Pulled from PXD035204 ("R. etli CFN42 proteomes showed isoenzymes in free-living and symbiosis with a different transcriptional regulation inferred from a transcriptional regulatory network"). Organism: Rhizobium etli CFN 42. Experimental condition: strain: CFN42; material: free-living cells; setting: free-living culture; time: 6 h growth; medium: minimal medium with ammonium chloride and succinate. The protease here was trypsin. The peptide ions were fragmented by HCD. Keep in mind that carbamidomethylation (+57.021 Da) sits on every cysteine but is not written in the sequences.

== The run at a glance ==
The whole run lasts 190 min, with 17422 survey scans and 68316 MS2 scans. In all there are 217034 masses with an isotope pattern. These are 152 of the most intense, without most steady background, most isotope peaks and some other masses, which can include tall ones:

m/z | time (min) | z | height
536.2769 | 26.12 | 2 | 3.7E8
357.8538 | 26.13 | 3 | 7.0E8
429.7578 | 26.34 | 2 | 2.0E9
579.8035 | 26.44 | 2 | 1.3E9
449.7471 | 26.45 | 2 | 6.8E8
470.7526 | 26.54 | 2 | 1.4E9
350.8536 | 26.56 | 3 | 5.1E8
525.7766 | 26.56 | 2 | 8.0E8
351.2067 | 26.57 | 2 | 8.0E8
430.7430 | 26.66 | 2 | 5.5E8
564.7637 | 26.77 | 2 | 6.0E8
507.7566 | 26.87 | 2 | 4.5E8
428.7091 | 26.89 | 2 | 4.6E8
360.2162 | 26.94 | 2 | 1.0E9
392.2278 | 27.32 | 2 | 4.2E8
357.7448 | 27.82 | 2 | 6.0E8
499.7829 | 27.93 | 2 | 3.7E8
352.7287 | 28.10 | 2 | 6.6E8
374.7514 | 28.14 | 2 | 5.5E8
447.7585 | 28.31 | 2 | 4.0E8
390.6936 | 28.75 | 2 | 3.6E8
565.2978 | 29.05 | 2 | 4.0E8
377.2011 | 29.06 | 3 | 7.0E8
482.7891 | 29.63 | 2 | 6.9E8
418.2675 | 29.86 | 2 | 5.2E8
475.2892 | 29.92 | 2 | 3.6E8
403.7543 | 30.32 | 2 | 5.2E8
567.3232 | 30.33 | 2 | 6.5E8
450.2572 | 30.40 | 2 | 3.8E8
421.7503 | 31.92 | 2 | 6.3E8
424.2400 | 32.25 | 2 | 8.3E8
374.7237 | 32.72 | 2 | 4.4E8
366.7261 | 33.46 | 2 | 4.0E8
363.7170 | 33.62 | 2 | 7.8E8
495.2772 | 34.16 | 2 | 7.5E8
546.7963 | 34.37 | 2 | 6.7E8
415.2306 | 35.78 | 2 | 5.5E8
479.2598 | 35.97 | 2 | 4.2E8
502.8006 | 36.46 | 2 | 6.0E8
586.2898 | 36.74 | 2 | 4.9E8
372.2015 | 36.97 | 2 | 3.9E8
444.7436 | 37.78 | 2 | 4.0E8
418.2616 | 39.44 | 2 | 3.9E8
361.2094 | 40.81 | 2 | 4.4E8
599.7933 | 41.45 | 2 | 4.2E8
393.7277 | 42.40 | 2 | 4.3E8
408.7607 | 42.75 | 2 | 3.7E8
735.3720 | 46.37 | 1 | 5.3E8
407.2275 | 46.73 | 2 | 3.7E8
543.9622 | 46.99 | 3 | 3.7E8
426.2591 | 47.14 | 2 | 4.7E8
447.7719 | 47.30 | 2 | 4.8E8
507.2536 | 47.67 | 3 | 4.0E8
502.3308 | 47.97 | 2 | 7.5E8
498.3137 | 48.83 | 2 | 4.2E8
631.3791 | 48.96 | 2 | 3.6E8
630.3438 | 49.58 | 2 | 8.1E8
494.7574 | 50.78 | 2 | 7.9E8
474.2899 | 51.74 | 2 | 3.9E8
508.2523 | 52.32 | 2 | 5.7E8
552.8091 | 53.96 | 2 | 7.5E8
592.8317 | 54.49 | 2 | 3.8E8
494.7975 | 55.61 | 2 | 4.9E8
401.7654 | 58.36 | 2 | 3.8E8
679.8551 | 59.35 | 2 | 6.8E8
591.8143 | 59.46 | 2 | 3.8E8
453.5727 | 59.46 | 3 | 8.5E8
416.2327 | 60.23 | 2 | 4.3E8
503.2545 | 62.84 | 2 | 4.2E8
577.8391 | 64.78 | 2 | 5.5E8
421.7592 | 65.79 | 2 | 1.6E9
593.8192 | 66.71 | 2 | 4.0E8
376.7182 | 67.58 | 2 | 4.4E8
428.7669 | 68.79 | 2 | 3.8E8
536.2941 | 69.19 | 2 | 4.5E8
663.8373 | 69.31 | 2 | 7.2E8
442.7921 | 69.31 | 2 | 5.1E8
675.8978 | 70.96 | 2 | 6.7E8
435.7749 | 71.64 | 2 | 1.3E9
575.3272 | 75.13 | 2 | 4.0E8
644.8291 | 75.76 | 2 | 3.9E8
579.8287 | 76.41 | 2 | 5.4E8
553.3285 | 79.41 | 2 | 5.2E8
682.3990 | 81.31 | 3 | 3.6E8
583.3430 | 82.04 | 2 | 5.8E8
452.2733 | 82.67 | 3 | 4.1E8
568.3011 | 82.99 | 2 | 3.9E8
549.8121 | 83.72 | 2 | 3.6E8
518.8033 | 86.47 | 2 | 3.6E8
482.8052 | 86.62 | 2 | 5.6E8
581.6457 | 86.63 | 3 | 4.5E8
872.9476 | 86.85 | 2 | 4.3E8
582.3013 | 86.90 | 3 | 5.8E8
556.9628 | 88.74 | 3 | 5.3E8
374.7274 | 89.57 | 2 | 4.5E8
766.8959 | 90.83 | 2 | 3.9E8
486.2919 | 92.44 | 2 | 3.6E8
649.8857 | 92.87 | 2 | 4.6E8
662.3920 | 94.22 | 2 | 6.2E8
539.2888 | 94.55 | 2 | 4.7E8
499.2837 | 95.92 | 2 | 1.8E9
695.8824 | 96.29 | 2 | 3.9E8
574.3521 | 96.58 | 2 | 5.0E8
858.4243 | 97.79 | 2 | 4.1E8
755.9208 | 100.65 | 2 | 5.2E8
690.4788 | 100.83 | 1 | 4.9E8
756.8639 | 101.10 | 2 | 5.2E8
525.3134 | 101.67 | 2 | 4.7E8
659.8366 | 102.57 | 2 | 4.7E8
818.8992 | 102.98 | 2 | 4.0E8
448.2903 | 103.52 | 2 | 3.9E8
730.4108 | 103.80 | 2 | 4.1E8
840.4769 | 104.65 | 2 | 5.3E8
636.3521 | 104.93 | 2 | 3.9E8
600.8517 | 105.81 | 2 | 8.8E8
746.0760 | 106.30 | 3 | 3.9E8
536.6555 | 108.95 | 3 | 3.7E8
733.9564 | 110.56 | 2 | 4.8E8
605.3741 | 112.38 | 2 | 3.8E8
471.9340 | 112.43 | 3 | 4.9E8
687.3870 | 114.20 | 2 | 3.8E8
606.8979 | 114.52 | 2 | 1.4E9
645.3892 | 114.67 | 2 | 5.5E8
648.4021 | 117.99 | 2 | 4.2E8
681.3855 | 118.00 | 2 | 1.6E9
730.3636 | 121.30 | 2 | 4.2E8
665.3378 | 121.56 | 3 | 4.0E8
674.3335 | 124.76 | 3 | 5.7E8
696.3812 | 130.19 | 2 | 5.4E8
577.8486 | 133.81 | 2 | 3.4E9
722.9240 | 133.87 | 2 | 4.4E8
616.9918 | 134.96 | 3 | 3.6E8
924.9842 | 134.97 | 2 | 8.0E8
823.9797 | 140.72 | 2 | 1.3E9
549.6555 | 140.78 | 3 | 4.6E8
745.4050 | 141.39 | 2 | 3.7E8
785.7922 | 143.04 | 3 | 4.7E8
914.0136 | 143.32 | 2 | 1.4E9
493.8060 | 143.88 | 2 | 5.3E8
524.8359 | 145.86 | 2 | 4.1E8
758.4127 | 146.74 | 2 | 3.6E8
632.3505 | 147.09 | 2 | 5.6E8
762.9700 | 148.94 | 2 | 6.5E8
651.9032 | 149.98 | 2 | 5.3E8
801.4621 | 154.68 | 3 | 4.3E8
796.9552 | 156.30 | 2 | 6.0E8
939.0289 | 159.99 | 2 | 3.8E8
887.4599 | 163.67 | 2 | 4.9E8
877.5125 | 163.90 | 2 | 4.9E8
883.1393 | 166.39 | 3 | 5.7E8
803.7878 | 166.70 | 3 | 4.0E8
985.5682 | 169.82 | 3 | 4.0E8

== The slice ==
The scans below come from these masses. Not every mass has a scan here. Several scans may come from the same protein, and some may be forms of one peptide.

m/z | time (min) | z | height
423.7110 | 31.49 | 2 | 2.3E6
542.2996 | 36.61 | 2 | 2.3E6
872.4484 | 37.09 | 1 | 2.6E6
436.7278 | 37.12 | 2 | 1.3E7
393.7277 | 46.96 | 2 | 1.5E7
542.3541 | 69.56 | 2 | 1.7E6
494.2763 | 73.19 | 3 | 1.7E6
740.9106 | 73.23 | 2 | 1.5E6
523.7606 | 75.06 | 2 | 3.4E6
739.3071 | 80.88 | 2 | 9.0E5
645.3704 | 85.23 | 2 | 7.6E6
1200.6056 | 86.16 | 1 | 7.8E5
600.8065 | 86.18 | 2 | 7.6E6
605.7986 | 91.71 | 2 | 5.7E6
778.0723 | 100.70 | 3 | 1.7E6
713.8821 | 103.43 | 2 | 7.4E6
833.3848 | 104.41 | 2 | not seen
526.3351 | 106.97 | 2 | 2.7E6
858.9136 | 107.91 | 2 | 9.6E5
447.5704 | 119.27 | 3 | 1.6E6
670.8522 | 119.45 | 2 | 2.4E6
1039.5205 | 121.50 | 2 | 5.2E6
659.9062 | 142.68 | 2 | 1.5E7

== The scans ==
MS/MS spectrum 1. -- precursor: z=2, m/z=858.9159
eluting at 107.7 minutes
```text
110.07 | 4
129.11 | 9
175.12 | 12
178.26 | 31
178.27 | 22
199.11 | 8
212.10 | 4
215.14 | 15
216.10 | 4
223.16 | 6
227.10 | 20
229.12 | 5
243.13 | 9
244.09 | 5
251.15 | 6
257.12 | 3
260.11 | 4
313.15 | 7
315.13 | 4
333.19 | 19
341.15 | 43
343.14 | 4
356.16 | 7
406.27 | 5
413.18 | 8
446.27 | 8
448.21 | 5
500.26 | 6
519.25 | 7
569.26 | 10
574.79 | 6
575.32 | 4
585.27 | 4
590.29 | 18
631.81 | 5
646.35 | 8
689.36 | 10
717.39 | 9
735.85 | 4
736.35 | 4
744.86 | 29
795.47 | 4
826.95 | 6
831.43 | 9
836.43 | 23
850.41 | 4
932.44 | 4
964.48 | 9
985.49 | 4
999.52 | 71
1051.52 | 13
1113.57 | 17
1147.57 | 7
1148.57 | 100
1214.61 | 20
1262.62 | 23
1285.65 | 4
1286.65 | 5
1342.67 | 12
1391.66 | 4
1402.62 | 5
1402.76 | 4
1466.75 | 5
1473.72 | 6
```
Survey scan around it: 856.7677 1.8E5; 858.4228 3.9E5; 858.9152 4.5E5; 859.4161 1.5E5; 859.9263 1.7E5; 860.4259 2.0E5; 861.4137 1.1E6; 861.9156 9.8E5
Assignments: 175.12: y1, 333.19: y3, 448.21: y4, 519.25: y5, 590.29: y6, 689.36: y7, 836.43: y8, 964.48: y9, 1051.52: y10, 1148.57: y11, 574.79: y11(2+), 1262.62: y12, 631.81: y12(2+), 1391.66: y13, 744.86: y14(2+), 229.12: b2, 569.26: b5, 735.85: y14-H2O(2+), 736.35: y14-NH3(2+), 199.11: internal PE-CO, 212.10: internal NP, 216.10: internal SQ, 227.10: internal PE, 244.09: internal EN, 313.15: internal PSQ, 315.13: internal AAN[Deamidated]G, 341.15: internal PEN
Shortlist:
* LDPENPSQFVAAN[Deamidated]GTR - 99%

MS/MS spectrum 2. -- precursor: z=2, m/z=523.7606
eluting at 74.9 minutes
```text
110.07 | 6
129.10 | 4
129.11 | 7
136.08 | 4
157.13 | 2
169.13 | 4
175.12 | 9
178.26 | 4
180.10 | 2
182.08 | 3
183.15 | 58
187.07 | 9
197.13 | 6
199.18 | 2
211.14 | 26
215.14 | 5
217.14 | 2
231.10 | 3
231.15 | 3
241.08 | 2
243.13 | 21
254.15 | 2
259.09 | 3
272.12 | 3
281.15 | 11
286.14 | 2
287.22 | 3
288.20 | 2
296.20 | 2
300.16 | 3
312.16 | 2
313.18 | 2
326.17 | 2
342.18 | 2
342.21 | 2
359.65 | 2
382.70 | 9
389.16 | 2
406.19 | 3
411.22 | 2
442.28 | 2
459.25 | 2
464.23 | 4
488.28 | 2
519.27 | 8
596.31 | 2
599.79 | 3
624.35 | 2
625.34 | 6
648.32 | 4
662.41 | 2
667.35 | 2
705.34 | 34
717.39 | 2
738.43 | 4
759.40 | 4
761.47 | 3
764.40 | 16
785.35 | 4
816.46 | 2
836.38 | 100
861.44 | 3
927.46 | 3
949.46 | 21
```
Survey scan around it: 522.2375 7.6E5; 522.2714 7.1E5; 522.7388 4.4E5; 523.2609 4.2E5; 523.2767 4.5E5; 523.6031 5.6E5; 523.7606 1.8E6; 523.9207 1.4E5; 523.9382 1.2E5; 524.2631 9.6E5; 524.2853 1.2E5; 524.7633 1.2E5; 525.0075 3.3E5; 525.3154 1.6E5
Assignments: 175.12: y1, 406.19: y3, 519.27: y4, 648.32: y5, 705.34: y6, 836.38: y7, 949.46: y8, 211.14: b2, 342.18: b3, 389.16: y3-NH3, 183.15: a2, 187.07: internal GE, 215.14: internal EI-CO, 243.13: internal EI, 300.16: internal GEI
Shortlist:
* PIMGEIACR - 99%

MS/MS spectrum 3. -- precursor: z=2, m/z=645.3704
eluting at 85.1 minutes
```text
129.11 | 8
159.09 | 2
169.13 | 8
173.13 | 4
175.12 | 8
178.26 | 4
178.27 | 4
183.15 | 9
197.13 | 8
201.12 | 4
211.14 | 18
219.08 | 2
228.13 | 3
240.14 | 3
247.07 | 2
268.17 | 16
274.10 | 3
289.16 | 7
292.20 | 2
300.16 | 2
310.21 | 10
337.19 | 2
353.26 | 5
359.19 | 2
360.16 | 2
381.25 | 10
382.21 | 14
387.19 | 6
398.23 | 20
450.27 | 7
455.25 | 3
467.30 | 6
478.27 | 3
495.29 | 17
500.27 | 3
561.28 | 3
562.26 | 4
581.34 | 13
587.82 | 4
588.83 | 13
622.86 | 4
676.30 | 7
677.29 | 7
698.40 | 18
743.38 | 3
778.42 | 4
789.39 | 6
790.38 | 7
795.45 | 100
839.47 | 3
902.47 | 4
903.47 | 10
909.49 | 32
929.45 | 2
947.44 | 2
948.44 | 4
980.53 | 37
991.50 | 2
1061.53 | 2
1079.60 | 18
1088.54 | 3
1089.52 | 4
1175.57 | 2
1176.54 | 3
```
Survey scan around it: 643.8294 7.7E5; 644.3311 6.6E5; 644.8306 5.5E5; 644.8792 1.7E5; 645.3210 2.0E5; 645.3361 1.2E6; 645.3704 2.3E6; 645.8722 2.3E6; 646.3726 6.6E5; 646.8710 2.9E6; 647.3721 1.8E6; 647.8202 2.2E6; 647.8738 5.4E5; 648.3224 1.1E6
Assignments: 175.12: y1, 698.40: y7, 795.45: y8, 398.23: y8(2+), 909.49: y9, 455.25: y9(2+), 980.53: y10, 1079.60: y11, 588.83: y12(2+), 211.14: b2, 310.21: b3, 381.25: b4, 495.29: b5, 778.42: y8-NH3, 292.20: b3-H2O, 478.27: b5-NH3, 183.15: a2, 353.26: a4, 467.30: a5, 169.13: internal PV-CO, 197.13: internal PV, 268.17: internal PVA, 382.21: internal PVAN
Shortlist:
* LPVANPPANAIGR - 99%

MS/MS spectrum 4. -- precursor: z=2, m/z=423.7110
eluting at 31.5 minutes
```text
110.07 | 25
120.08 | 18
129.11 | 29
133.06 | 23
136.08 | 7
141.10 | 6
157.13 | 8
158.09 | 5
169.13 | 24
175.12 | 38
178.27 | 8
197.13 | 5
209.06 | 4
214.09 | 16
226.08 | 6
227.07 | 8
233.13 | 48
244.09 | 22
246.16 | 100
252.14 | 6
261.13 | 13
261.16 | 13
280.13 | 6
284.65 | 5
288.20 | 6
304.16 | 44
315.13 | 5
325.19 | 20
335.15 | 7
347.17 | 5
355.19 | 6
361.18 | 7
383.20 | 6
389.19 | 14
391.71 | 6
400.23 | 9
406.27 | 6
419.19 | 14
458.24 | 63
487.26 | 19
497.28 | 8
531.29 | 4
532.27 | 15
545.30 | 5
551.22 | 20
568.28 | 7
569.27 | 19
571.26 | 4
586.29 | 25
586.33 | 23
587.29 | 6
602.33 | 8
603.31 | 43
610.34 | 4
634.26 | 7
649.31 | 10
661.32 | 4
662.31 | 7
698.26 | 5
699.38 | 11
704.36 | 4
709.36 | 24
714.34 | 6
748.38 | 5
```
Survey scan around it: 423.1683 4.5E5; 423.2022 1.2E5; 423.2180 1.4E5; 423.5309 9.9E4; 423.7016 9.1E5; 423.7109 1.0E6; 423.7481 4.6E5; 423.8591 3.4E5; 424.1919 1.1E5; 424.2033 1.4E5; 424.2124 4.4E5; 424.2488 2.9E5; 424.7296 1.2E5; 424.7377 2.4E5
Assignments: 175.12: y1, 246.16: y2, 361.18: y3, 458.24: y4, 586.29: y5, 699.38: y6, 261.13: b2, 389.19: b3, 158.09: y1-NH3, 568.28: y5-H2O, 569.27: y5-NH3, 284.65: y5-H2O(2+), 197.13: b2-CH4SO, 325.19: b3-CH4SO, 233.13: a2, 391.71: prec-CH4SO(2+)
Shortlist:
* M[Oxidation]LQPDAR - 99%

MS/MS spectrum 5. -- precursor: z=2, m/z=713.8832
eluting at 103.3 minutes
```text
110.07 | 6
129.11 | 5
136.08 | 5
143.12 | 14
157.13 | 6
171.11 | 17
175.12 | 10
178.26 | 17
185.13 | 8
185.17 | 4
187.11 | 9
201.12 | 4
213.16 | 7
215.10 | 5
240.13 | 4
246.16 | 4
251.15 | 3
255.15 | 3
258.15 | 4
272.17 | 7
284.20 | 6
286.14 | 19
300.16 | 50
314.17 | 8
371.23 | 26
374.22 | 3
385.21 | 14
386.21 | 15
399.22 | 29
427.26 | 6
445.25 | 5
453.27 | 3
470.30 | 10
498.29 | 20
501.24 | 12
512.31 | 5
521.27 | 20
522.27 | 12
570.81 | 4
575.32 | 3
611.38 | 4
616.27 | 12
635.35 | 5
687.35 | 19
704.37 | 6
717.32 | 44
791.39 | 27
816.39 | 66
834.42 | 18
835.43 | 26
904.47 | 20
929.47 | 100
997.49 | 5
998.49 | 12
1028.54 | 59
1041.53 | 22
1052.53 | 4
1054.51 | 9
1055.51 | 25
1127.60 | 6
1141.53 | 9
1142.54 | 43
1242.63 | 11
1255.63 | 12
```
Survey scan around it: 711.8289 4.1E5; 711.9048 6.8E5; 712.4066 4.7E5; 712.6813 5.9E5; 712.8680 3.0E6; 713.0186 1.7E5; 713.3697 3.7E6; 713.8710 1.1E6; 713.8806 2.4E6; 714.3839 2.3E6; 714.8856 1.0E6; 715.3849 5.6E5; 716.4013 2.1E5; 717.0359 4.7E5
Assignments: 175.12: y1, 272.17: y2, 386.21: y3, 501.24: y4, 616.27: y5, 717.32: y6, 816.39: y7, 929.47: y8, 1028.54: y9, 1127.60: y10, 1242.63: y11, 185.13: b2, 300.16: b3, 399.22: b4, 498.29: b5, 611.38: b6, 255.15: y2-NH3, 157.13: a2, 470.30: a5, 185.17: internal VI-CO, 187.11: internal DV-CO, 201.12: internal VT, 213.16: internal VI, 215.10: internal DV, 286.14: internal ADV, 314.17: internal DVV, 385.21: internal ADVV, 427.26: internal DVVI
Shortlist:
* LADVVIVTDDNPR - 99%
Further peaks fit a co-eluting peptide: AVLSGYFGNAAQAR (2+, m/z 712.87): 171.11: b2, 246.16: y2, 284.20: b3, 371.23: b4, 374.22: y3, 445.25: y4, 687.35: y7, 834.42: y8, 997.49: y9, 1054.51: y10, 1141.53: y11

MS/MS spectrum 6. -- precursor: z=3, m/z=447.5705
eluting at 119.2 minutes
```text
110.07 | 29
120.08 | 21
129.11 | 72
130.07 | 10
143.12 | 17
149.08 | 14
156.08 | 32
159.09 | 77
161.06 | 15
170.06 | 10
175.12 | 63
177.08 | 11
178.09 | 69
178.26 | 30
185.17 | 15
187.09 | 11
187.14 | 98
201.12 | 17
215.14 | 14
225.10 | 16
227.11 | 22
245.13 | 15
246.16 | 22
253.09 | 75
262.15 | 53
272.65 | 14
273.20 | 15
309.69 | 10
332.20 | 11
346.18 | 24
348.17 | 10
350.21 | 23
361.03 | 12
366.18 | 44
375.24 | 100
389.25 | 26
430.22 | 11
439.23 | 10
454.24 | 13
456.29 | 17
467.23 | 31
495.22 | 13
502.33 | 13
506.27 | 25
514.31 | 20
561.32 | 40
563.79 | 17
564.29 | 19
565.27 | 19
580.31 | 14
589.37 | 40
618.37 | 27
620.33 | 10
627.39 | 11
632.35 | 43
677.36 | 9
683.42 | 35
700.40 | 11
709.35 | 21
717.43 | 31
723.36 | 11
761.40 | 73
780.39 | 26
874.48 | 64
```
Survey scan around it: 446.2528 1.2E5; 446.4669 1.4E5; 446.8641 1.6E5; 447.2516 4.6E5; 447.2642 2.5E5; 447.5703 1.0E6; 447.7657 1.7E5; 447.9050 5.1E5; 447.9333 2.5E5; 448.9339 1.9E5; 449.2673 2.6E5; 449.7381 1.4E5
Assignments: 175.12: y1, 262.15: y2, 375.24: y3, 561.32: y4, 632.35: y5, 761.40: y6, 874.48: y7, 506.27: y8(2+), 563.79: y9(2+), 620.33: y10(2+), 215.14: b2, 467.23: b4, 580.31: b5, 709.35: b6, 780.39: b7, 245.13: y2-NH3, 272.65: y4-NH3(2+), 187.14: a2, 439.23: a4, 201.12: internal LS, 225.10: internal DH-CO, 253.09: internal DH, 366.18: internal LDH, 495.22: internal DHIE, 110.07: imm. H, 159.09: imm. W, 564.29: y9(2+) 13C
Shortlist:
* TLDHIEAWLSR - 99%

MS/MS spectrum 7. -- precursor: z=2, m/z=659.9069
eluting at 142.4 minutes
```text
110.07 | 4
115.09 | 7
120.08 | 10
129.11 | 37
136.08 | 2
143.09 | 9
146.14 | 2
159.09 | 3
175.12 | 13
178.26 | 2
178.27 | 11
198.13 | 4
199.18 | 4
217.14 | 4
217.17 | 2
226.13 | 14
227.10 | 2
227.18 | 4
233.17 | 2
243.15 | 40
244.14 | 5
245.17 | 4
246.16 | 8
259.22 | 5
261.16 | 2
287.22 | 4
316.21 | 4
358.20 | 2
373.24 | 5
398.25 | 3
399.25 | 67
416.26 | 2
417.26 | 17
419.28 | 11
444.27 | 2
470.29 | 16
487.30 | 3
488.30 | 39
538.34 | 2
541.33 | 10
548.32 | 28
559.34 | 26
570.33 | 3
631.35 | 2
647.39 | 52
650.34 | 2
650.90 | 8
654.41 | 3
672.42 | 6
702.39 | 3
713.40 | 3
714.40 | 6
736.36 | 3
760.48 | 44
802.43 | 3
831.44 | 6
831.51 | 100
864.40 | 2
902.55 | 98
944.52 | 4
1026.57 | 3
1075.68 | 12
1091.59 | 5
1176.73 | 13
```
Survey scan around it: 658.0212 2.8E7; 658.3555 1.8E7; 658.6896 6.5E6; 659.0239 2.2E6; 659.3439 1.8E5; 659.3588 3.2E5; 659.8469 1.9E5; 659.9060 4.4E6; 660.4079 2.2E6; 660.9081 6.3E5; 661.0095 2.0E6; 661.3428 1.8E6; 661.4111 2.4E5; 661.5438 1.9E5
Assignments: -
Shortlist: unknown

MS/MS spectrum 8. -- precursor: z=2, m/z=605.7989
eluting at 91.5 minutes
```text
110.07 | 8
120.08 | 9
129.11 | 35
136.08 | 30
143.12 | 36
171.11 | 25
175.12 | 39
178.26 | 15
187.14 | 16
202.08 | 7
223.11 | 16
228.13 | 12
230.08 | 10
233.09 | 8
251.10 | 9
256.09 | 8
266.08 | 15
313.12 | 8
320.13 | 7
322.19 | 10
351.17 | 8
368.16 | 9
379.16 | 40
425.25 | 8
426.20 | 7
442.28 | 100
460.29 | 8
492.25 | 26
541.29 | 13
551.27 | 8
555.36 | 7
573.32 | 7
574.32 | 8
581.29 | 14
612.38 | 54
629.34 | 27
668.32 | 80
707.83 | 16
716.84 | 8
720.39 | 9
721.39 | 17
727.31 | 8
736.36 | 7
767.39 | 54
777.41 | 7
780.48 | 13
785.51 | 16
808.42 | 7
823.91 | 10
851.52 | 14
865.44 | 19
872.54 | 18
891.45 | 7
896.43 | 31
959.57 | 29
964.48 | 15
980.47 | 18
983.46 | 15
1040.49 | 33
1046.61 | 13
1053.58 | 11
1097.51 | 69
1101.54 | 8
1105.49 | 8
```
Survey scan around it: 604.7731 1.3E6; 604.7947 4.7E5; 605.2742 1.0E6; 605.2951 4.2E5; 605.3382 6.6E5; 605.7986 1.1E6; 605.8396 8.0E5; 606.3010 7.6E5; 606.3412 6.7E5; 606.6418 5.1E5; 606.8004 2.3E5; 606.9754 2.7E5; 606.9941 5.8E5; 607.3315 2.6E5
Assignments: 175.12: y1, 322.19: y2, 581.29: y4, 668.32: y5, 767.39: y6, 896.43: y7, 983.46: y8, 1040.49: y9, 1097.51: y10, 171.11: b2, 228.13: b3, 426.20: b5-H2O, 143.12: a2, 202.08: internal GGS, 120.08: imm. F
Shortlist:
* LGGSEVSCVFR - 99%

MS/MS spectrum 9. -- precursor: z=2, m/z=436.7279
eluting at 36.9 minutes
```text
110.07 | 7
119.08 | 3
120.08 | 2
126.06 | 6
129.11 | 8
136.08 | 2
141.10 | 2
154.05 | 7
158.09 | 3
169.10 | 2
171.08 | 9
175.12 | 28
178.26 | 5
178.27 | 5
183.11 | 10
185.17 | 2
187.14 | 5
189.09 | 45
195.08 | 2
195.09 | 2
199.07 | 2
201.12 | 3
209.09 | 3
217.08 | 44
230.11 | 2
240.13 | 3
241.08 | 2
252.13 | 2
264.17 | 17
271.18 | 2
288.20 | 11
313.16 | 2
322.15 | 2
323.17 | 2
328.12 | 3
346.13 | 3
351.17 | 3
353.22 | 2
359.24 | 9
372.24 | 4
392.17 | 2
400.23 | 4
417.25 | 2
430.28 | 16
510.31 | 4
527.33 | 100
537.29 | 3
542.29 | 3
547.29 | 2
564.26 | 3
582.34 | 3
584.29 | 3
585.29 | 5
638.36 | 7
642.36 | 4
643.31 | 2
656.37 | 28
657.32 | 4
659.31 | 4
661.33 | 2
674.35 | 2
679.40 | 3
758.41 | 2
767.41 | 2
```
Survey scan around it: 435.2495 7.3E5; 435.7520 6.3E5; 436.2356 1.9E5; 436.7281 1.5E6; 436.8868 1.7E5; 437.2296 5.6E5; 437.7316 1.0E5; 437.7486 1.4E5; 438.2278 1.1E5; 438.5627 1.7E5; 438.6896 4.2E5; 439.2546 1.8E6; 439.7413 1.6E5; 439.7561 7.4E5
Assignments: 175.12: y1, 288.20: y2, 359.24: y3, 430.28: y4, 527.33: y5, 264.17: y5(2+), 656.37: y6, 217.08: b2, 346.13: b3, 158.09: y1-NH3, 271.18: y2-NH3, 510.31: y5-NH3, 638.36: y6-H2O, 767.41: y7-H2O, 199.07: b2-H2O, 328.12: b3-H2O, 189.09: a2, 141.10: internal PA-CO, 169.10: internal PA, 240.13: internal PAA, 353.22: internal PAAI
Shortlist:
* SEEPAAIR - 99%

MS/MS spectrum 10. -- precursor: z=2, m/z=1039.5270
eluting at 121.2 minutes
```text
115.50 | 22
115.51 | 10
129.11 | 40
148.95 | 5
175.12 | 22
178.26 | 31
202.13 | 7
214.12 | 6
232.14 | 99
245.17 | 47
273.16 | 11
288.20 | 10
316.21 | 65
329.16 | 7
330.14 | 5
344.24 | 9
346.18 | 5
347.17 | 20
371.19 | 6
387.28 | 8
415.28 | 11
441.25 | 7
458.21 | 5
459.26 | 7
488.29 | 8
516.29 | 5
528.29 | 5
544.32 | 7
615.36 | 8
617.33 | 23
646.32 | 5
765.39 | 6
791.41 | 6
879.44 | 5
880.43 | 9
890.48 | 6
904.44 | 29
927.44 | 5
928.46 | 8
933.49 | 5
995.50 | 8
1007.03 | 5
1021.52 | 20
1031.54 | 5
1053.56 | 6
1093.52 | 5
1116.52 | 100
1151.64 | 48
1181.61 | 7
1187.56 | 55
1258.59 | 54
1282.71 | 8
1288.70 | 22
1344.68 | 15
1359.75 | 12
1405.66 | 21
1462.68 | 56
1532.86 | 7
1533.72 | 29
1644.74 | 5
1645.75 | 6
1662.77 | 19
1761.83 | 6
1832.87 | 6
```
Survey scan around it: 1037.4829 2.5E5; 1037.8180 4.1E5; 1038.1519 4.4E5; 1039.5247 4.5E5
Assignments: -
Shortlist: unassigned

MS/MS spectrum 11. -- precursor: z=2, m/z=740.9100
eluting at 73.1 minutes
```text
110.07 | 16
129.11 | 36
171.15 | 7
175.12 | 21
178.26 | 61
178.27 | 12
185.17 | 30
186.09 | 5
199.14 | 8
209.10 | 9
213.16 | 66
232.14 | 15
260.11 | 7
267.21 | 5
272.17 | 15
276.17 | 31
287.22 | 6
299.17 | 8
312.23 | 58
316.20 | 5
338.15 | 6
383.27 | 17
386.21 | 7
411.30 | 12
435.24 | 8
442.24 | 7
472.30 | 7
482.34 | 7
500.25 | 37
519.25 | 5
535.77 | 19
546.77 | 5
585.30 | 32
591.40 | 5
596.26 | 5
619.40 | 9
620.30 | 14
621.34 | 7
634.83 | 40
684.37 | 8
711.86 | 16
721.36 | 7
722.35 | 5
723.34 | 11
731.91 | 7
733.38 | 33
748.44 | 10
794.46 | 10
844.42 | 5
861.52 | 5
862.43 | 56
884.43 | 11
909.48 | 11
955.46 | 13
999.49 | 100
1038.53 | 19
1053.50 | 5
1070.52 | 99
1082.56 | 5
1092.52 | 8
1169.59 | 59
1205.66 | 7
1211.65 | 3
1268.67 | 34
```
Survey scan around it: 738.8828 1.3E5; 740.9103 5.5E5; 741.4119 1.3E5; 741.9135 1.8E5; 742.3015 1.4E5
Assignments: 175.12: y1, 276.17: y2, 519.25: y4, 620.30: y5, 733.38: y6, 862.43: y7, 999.49: y8, 500.25: y8(2+), 1070.52: y9, 535.77: y9(2+), 1169.59: y10, 585.30: y10(2+), 1268.67: y11, 634.83: y11(2+), 684.37: y12(2+), 213.16: b2, 312.23: b3, 411.30: b4, 482.34: b5, 619.40: b6, 748.44: b7, 861.52: b8, 1205.66: b11, 844.42: y7-H2O, 1053.50: y9-NH3, 185.17: a2, 591.40: a6, 731.91: prec-H2O(2+), 171.15: internal VV-CO, 199.14: internal VV, 209.10: internal AH, 338.15: internal AHE, 110.07: imm. H
Shortlist:
* LVVVAHELTNETR - 99%

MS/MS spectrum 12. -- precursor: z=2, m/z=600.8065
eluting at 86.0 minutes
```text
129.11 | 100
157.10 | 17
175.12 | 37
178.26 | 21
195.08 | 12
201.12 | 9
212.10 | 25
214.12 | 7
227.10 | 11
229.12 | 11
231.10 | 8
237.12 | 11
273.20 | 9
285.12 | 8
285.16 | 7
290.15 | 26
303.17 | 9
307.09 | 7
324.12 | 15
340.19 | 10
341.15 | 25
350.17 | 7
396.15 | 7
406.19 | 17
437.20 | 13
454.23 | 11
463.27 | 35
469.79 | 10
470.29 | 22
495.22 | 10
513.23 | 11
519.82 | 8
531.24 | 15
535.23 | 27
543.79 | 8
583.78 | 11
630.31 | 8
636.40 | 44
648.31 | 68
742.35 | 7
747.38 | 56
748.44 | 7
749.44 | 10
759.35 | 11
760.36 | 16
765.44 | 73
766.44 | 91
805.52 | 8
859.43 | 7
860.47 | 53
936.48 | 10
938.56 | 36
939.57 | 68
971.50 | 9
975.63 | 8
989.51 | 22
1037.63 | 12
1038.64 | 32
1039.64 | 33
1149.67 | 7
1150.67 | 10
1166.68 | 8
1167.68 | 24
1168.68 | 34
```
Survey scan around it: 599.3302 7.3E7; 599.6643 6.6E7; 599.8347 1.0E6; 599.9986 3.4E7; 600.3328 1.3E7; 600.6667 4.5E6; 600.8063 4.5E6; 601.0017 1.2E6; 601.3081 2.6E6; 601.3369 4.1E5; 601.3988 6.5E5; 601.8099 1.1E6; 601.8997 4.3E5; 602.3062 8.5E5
Assignments: 175.12: y1, 406.19: y3, 535.23: y4, 648.31: y5, 747.38: y6, 860.47: y7, 989.51: y8, 543.79: y9(2+), 212.10: b2, 341.15: b3, 454.23: b4, 630.31: y5-H2O, 971.50: y8-H2O, 195.08: b2-NH3, 324.12: b3-NH3, 437.20: b4-NH3, 340.19: internal PEL
Shortlist:
* NPELVIEACR - 99%

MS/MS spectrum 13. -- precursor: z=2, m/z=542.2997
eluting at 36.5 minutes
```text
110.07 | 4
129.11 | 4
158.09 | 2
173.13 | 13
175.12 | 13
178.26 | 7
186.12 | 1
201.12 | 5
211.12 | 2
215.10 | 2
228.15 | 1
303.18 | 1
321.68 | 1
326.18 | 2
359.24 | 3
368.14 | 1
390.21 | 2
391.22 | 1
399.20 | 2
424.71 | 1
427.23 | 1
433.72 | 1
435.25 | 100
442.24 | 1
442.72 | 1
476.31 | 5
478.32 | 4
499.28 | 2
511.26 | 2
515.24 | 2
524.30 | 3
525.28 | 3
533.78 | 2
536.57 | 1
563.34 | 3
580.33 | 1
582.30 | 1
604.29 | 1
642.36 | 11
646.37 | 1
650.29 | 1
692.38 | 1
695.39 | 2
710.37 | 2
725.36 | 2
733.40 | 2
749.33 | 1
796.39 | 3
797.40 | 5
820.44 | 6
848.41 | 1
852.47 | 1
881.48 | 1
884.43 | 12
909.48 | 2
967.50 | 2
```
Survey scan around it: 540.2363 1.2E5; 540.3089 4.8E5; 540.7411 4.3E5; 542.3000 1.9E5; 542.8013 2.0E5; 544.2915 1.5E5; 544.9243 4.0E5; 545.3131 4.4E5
Assignments: 175.12: y1, 359.24: y3, 642.36: y6, 321.68: y6(2+), 435.25: y8(2+), 215.10: b2, 442.24: b4, 725.36: b7, 796.39: b8, 909.48: b9, 158.09: y1-NH3, 391.22: y7-NH3(2+), 852.47: y8-NH3, 967.50: y9-NH3, 881.48: a9, 533.78: prec-NH3(2+), 228.15: internal AR
Shortlist:
* VDARPGEAIR - 70%

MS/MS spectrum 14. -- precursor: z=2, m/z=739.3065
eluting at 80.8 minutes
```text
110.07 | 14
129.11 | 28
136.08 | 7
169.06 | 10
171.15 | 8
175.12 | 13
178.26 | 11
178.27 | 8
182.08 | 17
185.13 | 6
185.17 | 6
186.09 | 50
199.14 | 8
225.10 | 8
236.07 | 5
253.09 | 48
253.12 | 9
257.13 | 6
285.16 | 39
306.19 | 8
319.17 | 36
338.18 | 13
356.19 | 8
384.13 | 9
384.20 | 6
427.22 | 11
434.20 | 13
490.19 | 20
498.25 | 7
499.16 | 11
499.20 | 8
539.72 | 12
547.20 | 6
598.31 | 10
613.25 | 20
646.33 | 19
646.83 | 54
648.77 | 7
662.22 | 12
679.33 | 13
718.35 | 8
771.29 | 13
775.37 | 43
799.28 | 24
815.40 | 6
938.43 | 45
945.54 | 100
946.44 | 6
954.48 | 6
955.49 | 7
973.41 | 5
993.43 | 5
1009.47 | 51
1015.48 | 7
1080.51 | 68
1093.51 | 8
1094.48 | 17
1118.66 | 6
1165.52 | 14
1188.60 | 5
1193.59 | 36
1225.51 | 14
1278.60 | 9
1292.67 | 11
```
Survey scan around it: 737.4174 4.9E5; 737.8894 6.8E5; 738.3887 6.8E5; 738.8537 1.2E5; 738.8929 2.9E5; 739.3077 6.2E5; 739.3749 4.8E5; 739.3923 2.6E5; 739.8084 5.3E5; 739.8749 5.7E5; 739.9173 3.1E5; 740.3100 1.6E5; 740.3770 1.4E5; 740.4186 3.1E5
Assignments: 182.08: y1, 253.12: y2, 679.33: y6, 1094.48: y9, 253.09: b2, 384.13: b3, 499.16: b4, 662.22: b5, 799.28: b6, 499.20: b8(2+), 613.25: b10(2+), 648.77: b11(2+), 490.19: b8-H2O(2+), 539.72: b9-H2O(2+), 225.10: a2, 771.29: a6, 498.25: internal PTVEA, 547.20: internal HMDY, 110.07: imm. H, 136.08: imm. Y
Shortlist:
* DHMDYHPTVEAY - 99%

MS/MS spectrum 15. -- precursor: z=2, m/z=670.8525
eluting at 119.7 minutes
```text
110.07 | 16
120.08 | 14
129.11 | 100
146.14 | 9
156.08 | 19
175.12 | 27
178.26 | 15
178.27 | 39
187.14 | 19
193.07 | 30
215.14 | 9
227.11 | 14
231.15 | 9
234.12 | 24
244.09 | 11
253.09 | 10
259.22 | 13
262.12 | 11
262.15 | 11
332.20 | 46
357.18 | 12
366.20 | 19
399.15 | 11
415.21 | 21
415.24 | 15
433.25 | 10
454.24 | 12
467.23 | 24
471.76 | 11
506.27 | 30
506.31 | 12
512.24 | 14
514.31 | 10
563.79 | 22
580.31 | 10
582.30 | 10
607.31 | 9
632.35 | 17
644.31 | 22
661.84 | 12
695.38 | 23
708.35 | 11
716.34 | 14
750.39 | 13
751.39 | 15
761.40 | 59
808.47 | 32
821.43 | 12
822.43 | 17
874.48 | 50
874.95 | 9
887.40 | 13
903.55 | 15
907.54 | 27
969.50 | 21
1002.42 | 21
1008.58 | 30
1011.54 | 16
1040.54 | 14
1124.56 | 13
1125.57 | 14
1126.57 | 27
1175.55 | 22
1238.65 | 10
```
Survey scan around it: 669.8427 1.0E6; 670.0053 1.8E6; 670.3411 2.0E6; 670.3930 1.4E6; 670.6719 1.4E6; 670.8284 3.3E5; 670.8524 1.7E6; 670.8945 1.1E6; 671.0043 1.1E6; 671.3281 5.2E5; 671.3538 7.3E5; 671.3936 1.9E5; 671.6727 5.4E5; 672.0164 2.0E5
Same neutral mass as scan 6, at another charge and at about the same time. Shared peaks include scan 6's b5, y1, y2, y5, y6, y7, y8(2+) and y9(2+).
Assignments: 175.12: y1, 262.15: y2, 632.35: y5, 761.40: y6, 874.48: y7, 1011.54: y8, 506.27: y8(2+), 1126.57: y9, 563.79: y9(2+), 215.14: b2, 467.23: b4, 580.31: b5, 187.14: a2, 661.84: prec-H2O(2+), 110.07: imm. H
Shortlist:
* TLDHIEAWLSR - 99%

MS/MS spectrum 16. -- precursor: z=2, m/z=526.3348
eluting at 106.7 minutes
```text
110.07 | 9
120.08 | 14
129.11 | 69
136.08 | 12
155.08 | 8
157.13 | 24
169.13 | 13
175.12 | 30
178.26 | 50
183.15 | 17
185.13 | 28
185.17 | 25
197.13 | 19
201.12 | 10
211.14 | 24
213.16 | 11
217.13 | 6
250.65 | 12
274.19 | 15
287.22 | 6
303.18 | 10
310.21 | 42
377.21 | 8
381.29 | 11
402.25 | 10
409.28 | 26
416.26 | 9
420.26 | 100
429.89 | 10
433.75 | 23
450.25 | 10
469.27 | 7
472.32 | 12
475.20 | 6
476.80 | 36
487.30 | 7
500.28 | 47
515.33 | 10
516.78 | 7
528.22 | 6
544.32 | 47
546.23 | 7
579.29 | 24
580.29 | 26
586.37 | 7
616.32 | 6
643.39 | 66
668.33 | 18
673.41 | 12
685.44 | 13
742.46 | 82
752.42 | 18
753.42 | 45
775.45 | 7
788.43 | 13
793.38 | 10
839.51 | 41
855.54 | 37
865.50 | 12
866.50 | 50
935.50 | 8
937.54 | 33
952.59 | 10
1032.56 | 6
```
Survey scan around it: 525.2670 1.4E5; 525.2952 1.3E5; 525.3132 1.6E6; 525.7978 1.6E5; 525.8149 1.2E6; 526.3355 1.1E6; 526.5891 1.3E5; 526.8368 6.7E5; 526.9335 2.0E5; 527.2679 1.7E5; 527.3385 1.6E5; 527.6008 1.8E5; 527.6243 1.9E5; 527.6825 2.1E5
Assignments: 175.12: y1, 416.26: y4, 487.30: y5, 544.32: y6, 643.39: y7, 742.46: y8, 855.54: y9, 952.59: y10, 476.80: y10(2+), 197.13: b2, 310.21: b3, 409.28: b4, 169.13: a2, 381.29: a4
Shortlist:
* VPLVVGAGALR - 99%

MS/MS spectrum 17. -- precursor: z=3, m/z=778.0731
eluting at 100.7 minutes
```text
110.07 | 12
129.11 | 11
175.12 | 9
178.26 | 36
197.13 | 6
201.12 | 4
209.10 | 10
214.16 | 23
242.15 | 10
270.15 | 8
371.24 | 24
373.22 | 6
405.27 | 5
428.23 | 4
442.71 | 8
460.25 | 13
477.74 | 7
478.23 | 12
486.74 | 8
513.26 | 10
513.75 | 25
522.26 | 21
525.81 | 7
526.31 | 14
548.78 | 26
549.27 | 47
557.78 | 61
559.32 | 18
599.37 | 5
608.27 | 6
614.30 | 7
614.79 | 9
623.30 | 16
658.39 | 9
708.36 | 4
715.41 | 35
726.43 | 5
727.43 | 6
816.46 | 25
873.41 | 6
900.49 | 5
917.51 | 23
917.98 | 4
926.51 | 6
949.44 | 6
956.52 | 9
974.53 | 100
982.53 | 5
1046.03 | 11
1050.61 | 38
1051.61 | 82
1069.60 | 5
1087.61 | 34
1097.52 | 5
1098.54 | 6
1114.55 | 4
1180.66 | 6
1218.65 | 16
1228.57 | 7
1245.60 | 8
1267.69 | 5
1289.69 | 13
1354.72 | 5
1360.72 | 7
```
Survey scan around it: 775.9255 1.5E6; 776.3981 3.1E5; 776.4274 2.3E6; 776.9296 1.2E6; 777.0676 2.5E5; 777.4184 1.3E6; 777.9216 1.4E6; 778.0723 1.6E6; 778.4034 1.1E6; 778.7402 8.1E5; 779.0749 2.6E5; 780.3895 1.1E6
Assignments: 175.12: y1, 373.22: y3, 460.25: y4, 559.32: y5, 658.39: y6, 715.41: y7, 816.46: y8, 917.51: y9, 974.53: y10, 1087.61: y11, 1218.65: y12, 1289.69: y13, 1360.72: y14, 1046.03: y21(2+), 242.15: b2, 428.23: b3, 486.74: b9(2+), 522.26: b10(2+), 1114.55: b11, 557.78: b11(2+), 1245.60: b12, 623.30: b12(2+), 708.36: b14(2+), 956.52: y10-H2O, 1069.60: y11-H2O, 442.71: b8-NH3(2+), 477.74: b9-H2O(2+), 478.23: b9-NH3(2+), 513.26: b10-H2O(2+), 513.75: b10-NH3(2+), 1097.52: b11-NH3, 548.78: b11-H2O(2+), 549.27: b11-NH3(2+), 1228.57: b12-NH3, 614.30: b12-H2O(2+), 614.79: b12-NH3(2+), 214.16: a2, 209.10: internal AH, 110.07: imm. H, 1098.54: b11-NH3 13C
Shortlist:
* QIWAHAGHAAAMIGTTGVVSPTR - 99%

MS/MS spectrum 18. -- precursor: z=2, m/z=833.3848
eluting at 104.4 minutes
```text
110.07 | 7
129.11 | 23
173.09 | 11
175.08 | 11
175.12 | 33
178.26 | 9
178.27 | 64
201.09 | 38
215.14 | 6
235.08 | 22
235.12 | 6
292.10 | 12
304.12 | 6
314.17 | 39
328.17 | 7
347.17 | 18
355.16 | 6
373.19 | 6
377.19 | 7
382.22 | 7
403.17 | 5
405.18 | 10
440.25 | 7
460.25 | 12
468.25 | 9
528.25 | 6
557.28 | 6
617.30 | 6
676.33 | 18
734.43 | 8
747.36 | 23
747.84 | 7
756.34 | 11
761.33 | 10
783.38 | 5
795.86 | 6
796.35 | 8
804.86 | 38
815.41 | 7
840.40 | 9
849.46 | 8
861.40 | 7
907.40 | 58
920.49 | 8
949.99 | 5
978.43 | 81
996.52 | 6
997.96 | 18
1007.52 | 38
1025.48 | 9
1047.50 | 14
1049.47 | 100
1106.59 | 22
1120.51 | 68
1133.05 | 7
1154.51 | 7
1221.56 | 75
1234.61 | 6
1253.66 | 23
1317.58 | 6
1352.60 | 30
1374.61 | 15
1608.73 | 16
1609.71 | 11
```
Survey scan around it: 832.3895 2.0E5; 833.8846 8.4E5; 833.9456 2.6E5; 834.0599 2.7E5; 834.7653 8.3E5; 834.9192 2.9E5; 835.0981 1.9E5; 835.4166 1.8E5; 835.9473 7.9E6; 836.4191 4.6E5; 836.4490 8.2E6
Assignments: 175.12: y1, 347.17: y3, 460.25: y4, 676.33: y6, 747.36: y7, 907.40: y8, 978.43: y9, 1049.47: y10, 1120.51: y11, 1221.56: y12, 1352.60: y13, 201.09: b2, 314.17: b3, 617.30: b6, 528.25: b5-H2O, 173.09: a2
Shortlist:
* AEIMTAAACASEIGDR - 99%

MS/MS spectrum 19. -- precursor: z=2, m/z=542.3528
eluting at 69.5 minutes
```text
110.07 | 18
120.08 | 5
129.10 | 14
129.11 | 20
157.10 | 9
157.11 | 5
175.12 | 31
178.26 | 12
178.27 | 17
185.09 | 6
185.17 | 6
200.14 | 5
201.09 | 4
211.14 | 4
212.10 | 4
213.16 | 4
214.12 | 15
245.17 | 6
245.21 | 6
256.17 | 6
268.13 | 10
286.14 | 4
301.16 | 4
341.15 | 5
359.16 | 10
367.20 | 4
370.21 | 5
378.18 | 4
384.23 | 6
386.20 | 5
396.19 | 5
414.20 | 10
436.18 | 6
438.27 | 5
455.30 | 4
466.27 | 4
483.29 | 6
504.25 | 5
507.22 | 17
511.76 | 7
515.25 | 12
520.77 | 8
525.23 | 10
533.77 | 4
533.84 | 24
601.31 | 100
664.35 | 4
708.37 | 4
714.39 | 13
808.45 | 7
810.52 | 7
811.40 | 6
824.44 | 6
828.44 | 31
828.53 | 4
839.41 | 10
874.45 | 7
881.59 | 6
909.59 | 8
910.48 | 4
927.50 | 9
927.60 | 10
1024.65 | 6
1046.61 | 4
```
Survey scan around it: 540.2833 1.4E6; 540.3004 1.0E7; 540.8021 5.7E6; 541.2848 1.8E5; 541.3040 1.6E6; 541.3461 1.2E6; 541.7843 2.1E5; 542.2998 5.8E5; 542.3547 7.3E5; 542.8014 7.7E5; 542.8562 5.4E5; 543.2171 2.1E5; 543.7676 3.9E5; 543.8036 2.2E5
Assignments: 175.12: y1, 828.53: y8, 927.60: y9, 810.52: b8, 909.59: b9, 455.30: b9(2+), 157.11: y1-H2O, 881.59: a9, 533.84: prec-NH3(2+)
Shortlist:
* RVILGTVAVR - 55%
Further peaks fit a co-eluting peptide: GVVNLPNGTGR (2+, m/z 542.30): 157.10: b2, 256.17: b3, 370.21: b4, 483.29: b5, 504.25: y5, 601.31: y6, 714.39: y7, 828.44: y8, 927.50: y9

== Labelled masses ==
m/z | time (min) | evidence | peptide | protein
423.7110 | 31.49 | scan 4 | M[Oxidation]LQPDAR | hisA
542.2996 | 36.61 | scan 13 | VDARPGEAIR (uncertain) | Probable sugar ABC transporter, ATP-binding protein (Q2JZK3), if the peptide is right
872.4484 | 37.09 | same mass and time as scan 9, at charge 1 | SEEPAAIR | murE
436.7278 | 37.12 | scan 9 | SEEPAAIR | murE
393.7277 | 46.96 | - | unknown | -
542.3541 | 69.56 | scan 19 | RVILGTVAVR (uncertain) | hisA, if the peptide is right
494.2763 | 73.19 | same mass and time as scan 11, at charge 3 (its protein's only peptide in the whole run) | LVVVAHELTNETR | Probable transcriptional regulator protein, LacI family (Q2KAW8) (rests on one peptide)
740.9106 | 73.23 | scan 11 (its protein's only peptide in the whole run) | LVVVAHELTNETR | Probable transcriptional regulator protein, LacI family (Q2KAW8) (rests on one peptide)
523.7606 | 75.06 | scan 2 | PIMGEIACR | murE
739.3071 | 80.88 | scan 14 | DHMDYHPTVEAY | murE
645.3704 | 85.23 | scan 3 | LPVANPPANAIGR | Probable sugar ABC transporter, ATP-binding protein (Q2JZK3)
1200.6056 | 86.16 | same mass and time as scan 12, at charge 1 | NPELVIEACR | hisA
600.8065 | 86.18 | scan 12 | NPELVIEACR | hisA
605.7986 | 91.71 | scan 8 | LGGSEVSCVFR | Probable sugar ABC transporter, ATP-binding protein (Q2JZK3)
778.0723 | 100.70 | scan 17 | QIWAHAGHAAAMIGTTGVVSPTR | murE
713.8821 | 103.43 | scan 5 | LADVVIVTDDNPR | murE
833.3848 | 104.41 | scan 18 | AEIMTAAACASEIGDR | murE
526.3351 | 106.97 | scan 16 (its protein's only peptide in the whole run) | VPLVVGAGALR | dapAch3 (rests on one peptide)
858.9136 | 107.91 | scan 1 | LDPENPSQFVAAN[Deamidated]GTR | Probable sugar ABC transporter, ATP-binding protein (Q2JZK3)
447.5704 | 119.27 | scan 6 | TLDHIEAWLSR | hisA
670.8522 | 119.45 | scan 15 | TLDHIEAWLSR | hisA
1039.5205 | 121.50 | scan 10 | unknown | -
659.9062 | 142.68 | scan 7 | unknown | -

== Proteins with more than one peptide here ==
- Scans 1, 3 and 8: 3 peptides of Probable sugar ABC transporter, ATP-binding protein (RHE_PF00090, Q2JZK3). These scans cover residues 246-274 and 312-322 of its 355 residues. Scan 13 may belong here too.
- Scans 2, 5, 9, 14, 17 and 18: 6 peptides of UDP-N-acetylmuramoyl-L-alanyl-D-glutamate--2,6-diaminopimelate ligase (murE, Q2K6B6). These scans cover residues 143-165, 224-235 and 409-454 of its 506 residues.
- Scans 4, 6, 12 and 15: 3 peptides of 1-(5-phosphoribosyl)-5-[(5-phosphoribosylamino)methylideneamino] imidazole-4-carboxamide isomerase (hisA, Q2KE60). These scans cover residues 85-95, 109-118 and 208-214 of its 248 residues. Scan 19 may belong here too.